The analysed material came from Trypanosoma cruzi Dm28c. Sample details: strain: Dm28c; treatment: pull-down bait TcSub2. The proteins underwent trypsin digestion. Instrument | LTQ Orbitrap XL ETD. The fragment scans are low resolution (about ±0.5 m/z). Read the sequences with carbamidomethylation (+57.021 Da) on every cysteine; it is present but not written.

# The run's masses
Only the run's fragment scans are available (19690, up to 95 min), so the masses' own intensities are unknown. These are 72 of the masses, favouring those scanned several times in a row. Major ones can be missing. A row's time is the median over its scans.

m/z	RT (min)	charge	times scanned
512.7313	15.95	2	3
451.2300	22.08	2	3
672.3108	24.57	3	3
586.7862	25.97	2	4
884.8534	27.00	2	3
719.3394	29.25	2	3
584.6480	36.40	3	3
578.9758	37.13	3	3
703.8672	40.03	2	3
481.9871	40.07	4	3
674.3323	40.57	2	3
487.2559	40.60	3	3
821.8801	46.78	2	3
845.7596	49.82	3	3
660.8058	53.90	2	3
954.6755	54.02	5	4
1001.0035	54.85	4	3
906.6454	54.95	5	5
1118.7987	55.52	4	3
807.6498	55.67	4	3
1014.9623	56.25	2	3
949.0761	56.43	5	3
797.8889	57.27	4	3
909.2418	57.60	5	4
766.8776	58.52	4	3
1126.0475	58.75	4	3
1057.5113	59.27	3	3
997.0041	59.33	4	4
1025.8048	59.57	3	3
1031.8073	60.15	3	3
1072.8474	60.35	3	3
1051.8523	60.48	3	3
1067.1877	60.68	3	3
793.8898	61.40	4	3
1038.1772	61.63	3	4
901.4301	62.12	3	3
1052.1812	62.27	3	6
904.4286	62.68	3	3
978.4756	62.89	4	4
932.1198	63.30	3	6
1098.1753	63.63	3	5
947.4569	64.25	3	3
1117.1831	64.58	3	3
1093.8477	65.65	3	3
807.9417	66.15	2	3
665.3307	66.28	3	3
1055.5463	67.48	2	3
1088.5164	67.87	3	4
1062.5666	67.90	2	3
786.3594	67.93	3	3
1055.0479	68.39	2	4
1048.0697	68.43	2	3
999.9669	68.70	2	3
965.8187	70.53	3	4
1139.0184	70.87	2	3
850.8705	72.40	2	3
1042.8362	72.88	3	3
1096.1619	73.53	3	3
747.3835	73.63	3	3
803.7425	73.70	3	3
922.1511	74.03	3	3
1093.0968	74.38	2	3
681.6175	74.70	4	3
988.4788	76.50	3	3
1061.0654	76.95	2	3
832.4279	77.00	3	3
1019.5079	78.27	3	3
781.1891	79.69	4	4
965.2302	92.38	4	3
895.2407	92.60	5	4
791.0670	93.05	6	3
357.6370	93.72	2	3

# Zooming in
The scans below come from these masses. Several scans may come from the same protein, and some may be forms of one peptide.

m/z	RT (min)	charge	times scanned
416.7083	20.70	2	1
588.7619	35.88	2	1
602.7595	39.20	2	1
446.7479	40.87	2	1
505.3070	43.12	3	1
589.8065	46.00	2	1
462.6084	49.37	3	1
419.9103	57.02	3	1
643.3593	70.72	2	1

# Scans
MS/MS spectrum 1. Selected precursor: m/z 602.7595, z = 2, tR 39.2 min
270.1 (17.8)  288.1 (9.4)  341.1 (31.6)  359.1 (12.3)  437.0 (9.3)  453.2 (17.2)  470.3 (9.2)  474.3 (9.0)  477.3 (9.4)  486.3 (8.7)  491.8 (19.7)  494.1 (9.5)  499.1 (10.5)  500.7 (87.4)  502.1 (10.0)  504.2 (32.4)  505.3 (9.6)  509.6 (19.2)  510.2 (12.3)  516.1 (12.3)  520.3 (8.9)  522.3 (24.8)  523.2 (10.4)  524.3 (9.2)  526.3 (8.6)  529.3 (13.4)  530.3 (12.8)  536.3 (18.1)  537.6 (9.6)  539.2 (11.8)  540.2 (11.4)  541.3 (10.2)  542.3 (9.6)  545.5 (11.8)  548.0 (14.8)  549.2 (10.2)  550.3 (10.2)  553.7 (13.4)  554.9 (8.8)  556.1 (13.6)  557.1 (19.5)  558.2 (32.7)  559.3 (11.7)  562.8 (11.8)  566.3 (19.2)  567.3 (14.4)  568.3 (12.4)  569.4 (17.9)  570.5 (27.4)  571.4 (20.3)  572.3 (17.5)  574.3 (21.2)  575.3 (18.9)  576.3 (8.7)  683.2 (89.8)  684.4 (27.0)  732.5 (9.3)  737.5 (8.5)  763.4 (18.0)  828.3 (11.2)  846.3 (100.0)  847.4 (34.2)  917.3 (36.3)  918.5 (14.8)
Peaks accounted for: b3-H2O 270.1, b3 288.1, b4-H2O 341.1, b4 359.1, y3 453.2, b5-H2O 504.2, b5-H2O 13C 505.3, y8(2+) 509.6, y5 683.2, y5 13C 684.4, y6-H2O 828.3, y6 846.3, y6 13C 847.4, y7 917.3, y7 13C 918.5
Candidate: DATAYTEYS[+27.9949]R, probability 0.75; DATAYT[+27.9949]EYSR, probability 0.10; other, probability 0.15
Source protein: Histone H4 (TCDM_13771, V5BAE8)

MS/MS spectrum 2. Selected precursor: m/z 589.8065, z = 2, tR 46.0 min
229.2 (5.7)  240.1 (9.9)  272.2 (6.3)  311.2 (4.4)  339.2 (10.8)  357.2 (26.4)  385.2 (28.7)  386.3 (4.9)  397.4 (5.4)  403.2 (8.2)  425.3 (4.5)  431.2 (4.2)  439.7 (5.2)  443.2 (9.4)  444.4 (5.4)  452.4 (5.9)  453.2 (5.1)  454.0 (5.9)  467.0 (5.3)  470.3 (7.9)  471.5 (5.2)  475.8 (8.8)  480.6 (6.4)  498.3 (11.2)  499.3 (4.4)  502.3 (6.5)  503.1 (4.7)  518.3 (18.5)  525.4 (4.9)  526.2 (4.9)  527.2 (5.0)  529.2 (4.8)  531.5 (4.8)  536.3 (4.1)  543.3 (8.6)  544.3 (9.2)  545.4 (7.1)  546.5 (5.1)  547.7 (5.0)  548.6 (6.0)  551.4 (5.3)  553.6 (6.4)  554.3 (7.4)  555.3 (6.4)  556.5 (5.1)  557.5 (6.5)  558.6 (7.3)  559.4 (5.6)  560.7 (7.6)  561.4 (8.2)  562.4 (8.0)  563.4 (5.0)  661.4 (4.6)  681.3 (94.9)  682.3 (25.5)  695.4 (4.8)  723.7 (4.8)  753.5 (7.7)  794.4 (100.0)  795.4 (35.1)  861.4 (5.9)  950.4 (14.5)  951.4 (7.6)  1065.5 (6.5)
Peaks accounted for: b2 229.2, a4 357.2, b4 385.2, y3 403.2, a5 470.3, y8(2+) 475.8, b5 498.3, b5 13C 499.3, y4 518.3, b6 661.4, y5 681.3, y5 13C 682.3, y6 794.4, y6 13C 795.4, y8 950.4, y8 13C 951.4, y9 1065.5
Candidate: IS[+27.9949]GVIYDEVR, probability 0.70; [+27.9949]-ISGVIYDEVR, probability 0.20
Source protein: Histone H4 (TCDM_13771, V5BAE8)

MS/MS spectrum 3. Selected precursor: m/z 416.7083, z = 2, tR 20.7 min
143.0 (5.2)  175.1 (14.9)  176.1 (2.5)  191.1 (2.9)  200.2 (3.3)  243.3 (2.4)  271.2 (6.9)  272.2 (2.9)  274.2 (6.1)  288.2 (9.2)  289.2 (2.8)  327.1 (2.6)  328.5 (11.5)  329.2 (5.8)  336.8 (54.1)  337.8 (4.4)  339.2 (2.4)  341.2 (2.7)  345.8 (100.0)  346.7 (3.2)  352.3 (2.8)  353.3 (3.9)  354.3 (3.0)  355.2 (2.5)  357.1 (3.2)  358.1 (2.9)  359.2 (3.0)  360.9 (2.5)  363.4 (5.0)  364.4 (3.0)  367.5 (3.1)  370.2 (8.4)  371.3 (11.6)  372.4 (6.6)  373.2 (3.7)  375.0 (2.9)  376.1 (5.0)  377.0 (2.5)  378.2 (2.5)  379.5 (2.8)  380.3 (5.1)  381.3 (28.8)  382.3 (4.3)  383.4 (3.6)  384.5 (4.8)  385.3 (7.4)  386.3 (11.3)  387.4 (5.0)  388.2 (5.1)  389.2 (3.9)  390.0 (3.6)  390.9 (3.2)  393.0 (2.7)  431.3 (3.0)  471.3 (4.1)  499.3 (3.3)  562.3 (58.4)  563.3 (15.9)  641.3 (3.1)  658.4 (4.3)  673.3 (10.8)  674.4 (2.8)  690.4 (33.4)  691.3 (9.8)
Peaks accounted for: b2 143.0, y1 175.1, y2 288.2, y5(2+) 345.8, y6(2+) 381.3, y4 562.3, y4 13C 563.3, b6-NH3 641.3, b6 658.4, y5-NH3 673.3, y5-NH3 13C 674.4, y5 690.4, y5 13C 691.3
Candidate: AAQCNIR, probability 0.99
Source protein: 40S ribosomal protein S16 (TCDM_14278, V5BQ45)

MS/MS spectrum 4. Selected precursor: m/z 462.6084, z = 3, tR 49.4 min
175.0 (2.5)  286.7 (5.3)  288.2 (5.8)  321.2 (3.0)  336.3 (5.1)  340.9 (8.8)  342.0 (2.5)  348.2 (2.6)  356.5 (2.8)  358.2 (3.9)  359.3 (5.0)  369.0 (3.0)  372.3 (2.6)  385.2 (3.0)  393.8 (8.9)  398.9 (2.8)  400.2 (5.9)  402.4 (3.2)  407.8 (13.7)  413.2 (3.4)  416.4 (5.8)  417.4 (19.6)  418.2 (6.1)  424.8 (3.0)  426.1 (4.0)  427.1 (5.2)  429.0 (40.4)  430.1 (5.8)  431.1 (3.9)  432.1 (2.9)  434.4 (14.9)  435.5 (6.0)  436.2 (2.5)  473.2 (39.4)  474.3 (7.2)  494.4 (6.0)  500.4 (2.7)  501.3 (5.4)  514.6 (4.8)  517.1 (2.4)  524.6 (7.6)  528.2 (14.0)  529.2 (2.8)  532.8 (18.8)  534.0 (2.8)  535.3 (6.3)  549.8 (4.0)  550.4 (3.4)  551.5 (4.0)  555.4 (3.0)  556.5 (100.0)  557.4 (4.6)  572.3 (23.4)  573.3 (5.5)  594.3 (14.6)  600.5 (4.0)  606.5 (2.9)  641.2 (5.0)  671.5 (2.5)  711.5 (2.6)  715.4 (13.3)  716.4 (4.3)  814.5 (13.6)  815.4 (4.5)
Peaks accounted for: y1 175.0, y2 288.2, y6(2+) 336.3, b7(2+) 358.2, y3 359.3, y7(2+) 393.8, b8(2+) 407.8, b4-NH3 413.2, y8-H2O(2+) 434.4, y4 473.2, y4 13C 474.3, b5 501.3, b11(2+) 549.8, y5 572.3, y5 13C 573.3, y6 671.5, b7 715.4, b7 13C 716.4, b8 814.5, b8 13C 815.4
Candidate: KTVTAVDVVNALR, probability 0.99
Source protein: Histone H4 (TCDM_13771, V5BAE8)

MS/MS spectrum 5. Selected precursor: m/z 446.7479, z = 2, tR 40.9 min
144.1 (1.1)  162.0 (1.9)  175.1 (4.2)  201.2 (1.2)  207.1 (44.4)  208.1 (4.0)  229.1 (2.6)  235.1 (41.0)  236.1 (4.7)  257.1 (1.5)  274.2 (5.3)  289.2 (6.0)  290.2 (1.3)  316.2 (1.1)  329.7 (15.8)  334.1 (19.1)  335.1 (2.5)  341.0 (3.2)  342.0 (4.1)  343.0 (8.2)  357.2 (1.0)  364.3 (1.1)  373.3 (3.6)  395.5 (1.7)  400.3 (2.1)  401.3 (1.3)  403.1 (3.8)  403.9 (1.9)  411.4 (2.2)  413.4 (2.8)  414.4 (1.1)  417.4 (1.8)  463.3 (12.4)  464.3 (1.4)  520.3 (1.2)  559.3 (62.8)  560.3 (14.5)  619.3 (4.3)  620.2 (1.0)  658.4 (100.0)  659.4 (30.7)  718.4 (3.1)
Peaks accounted for: y1 175.1, a2 207.1, b2 235.1, y2 274.2, y6(2+) 329.7, b3 334.1, y3 373.3, y4-NH3 413.4, y4-NH3 13C 414.4, b4 463.3, b4 13C 464.3, b5 520.3, y5 559.3, y5 13C 560.3, b6 619.3, b6 13C 620.2, y6 658.4, y6 13C 659.4, b7 718.4
Candidate: SFVEGVVR, probability 0.99
Source protein: Histone H4 (TCDM_13771, V5BAE8)

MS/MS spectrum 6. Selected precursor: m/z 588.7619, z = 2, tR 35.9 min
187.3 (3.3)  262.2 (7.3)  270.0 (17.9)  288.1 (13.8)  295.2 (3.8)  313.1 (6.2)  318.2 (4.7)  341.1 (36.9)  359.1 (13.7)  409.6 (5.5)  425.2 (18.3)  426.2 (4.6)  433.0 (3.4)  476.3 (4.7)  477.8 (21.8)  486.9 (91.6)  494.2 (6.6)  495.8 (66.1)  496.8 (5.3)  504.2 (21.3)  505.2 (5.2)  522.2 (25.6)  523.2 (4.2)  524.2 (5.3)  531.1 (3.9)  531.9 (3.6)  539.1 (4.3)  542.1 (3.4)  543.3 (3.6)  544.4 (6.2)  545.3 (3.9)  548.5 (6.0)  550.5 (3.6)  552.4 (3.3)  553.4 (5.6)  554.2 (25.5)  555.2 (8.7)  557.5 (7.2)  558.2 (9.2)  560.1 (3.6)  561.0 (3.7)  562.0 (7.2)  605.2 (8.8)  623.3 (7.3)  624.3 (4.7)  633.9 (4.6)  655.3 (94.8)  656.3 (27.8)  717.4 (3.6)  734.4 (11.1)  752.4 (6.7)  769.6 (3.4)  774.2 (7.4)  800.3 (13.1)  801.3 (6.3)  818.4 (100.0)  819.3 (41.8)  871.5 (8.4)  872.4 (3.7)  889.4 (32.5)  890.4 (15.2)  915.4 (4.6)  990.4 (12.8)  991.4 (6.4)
Peaks accounted for: y2 262.2, b3-H2O 270.0, b3 288.1, b4-H2O 341.1, b4 359.1, y3 425.2, y3 13C 426.2, y8-H2O(2+) 486.9, a5 494.2, y8(2+) 495.8, b5-H2O 504.2, b5-H2O 13C 505.2, b5 522.2, b5 13C 523.2, y4 554.2, y4 13C 555.2, b6-H2O 605.2, b6 623.3, y5 655.3, y5 13C 656.3, b7 752.4, y6-H2O 800.3, y6 818.4, y6 13C 819.3, y7-H2O 871.5, y7 889.4, y7 13C 890.4, b8 915.4, y8 990.4, y8 13C 991.4
Candidate: DATAYTEYSR, probability 0.99
Source protein: Histone H4 (TCDM_13771, V5BAE8)

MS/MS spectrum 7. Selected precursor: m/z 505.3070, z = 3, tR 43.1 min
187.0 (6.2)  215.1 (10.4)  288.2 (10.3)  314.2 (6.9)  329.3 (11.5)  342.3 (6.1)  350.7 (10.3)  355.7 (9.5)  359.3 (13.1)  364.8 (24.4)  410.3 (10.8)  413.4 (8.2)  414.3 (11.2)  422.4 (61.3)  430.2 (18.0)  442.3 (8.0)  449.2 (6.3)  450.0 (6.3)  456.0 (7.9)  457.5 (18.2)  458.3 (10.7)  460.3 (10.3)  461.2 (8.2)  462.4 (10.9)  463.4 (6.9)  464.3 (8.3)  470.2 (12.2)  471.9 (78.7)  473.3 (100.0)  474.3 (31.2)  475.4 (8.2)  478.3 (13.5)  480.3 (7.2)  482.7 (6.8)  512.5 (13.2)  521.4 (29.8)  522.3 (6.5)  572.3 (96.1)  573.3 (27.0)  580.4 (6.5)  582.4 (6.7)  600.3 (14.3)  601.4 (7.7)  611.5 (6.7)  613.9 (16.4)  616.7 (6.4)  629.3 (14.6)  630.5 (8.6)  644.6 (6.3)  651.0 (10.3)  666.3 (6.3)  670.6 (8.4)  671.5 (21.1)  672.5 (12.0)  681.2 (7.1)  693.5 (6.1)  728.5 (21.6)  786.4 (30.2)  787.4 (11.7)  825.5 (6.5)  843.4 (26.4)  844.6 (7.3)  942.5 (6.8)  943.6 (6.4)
Relative to scan 4, this peptide measures about 128.10 Da heavier. The peaks in common include scan 4's y2, y3, y4, y5 and y6. Shifted by that mass, divided by the ion's charge: that scan's b7 to 843.4 (b8 here), b7(2+) to 422.4 (b8(2+) here), b8 to 942.5 (b9 here), b8(2+) to 471.9 (b9(2+) here), b11(2+) to 613.9 (b12(2+) here).
Peaks accounted for: y2 288.2, y3 359.3, b7(2+) 364.8, b8-H2O(2+) 413.4, b8(2+) 422.4, b9(2+) 471.9, y4 473.3, y4 13C 474.3, b10-H2O(2+) 512.5, b10(2+) 521.4, y5 572.3, y5 13C 573.3, b12(2+) 613.9, b6 or y12(2+) 629.3, b13(2+) 670.6, y6 671.5, y6 13C 672.5, y13(2+) 693.5, b7 728.5, y7 786.4, y7 13C 787.4, b8-H2O 825.5, b8 843.4, b8 13C 844.6, b9 942.5
Candidate: KKTVTAVDVVNALR, probability 0.99
Source protein: Histone H4 (TCDM_13771, V5BAE8)

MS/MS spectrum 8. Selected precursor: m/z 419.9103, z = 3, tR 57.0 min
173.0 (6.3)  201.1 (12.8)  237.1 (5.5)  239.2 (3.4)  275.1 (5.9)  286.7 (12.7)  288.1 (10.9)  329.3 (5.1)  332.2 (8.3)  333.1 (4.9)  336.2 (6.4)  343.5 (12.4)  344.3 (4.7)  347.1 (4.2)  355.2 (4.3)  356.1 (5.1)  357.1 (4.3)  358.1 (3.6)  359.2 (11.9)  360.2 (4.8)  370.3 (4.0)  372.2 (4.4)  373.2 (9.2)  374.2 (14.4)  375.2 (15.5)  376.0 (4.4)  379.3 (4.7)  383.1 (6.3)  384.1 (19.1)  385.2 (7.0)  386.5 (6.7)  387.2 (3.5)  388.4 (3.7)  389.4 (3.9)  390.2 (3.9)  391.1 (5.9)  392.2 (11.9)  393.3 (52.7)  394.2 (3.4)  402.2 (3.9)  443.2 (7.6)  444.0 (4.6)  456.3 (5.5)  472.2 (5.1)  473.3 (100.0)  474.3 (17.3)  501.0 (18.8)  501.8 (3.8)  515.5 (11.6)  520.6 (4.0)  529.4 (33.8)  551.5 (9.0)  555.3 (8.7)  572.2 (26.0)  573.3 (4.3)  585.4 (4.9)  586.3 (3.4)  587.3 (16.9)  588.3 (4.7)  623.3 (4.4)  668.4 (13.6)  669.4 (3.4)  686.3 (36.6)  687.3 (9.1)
Against scan 4, the neutral mass is about 128.09 Da lighter. Recurring here: that scan's y2, y3, y4, y5 and y6(2+). Shifted by that mass, divided by the ion's charge: scan 4's b5 to 373.2 (b4 here), b7 to 587.3 (b6 here), b8 to 686.3 (b7 here), b8(2+) to 343.5 (b7(2+) here).
Peaks accounted for: b2 201.1, y5(2+) 286.7, y2 288.1, y6(2+) 336.2, b7(2+) 343.5, y3 359.2, b4 373.2, b8-H2O(2+) 384.1, b8(2+) 393.3, y8(2+) 443.2, b5 472.2, y4 473.3, y4 13C 474.3, y10(2+) 529.4, y5-NH3 555.3, y5 572.2, y5 13C 573.3, b6 587.3, b6 13C 588.3, b7-H2O 668.4, b7-H2O 13C 669.4, b7 686.3, b7 13C 687.3
Candidate: TVTAVDVVNALR, probability 0.99
Source protein: Histone H4 (TCDM_13771, V5BAE8)

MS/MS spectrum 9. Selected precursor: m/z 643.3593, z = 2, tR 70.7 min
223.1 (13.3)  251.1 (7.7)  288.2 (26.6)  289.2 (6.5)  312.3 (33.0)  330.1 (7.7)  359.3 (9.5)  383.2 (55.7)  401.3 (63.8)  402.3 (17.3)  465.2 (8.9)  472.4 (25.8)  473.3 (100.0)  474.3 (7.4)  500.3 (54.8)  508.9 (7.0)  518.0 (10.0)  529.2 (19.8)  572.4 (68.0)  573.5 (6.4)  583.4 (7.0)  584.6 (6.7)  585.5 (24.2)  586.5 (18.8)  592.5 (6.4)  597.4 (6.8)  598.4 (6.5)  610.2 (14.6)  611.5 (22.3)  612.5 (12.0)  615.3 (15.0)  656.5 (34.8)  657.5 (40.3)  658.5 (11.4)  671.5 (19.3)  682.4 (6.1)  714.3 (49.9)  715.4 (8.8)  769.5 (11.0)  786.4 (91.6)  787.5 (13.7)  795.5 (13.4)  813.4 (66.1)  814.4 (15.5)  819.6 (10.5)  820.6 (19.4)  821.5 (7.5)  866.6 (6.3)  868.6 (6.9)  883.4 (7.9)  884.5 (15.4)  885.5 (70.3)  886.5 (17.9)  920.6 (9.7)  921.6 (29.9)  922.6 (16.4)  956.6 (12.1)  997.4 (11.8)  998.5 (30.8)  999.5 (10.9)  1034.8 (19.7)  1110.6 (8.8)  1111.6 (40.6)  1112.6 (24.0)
Compared with scan 8, this peptide measures about 27.99 Da heavier. Shared peaks include that scan's y2, y3, y4, y5 and y10(2+). Moved by the same mass: scan 8's b4 to 401.3, b5 to 500.3, b6 to 615.3, b7 to 714.3.
Peaks accounted for: y2 288.2, b3 330.1, y3 359.3, b4-H2O 383.2, b4 401.3, b4 13C 402.3, y4 473.3, y4 13C 474.3, b5 500.3, y10(2+) 529.2, y5 572.4, y5 13C 573.5, b6-H2O 597.4, b6 615.3, y6 671.5, b7 714.3, b7 13C 715.4, y7 786.4, y7 13C 787.5, b8-H2O 795.5, b8 813.4, b8 13C 814.4, y8-NH3 868.6, y8 885.5, y8 13C 886.5, y9 956.6, b10 998.5, b10 13C 999.5, b11 1111.6, b11 13C 1112.6
Candidate: [+27.9949]-TVTAVDVVNALR, probability 0.90
Source protein: Histone H4 (TCDM_13771, V5BAE8)

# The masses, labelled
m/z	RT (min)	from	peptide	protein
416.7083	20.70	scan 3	AAQCNIR	40S ribosomal protein S16 (V5BQ45)
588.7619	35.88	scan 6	DATAYTEYSR	Histone H4 (V5BAE8)
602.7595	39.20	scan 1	DATAYTEYS[+27.9949]R (site uncertain)	Histone H4 (V5BAE8)
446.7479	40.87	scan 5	SFVEGVVR	Histone H4 (V5BAE8)
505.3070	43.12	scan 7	KKTVTAVDVVNALR	Histone H4 (V5BAE8)
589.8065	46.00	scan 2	IS[+27.9949]GVIYDEVR (site uncertain)	Histone H4 (V5BAE8)
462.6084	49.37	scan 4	KTVTAVDVVNALR	Histone H4 (V5BAE8)
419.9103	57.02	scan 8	TVTAVDVVNALR	Histone H4 (V5BAE8)
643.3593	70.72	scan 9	[+27.9949]-TVTAVDVVNALR	Histone H4 (V5BAE8)

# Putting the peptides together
- Scans 1, 2, 4, 5, 6, 7, 8 and 9: 6 peptides of Histone H4 (TCDM_13771, V5BAE8). These scans cover residues 45-54 and 59-90 of its 100 residues.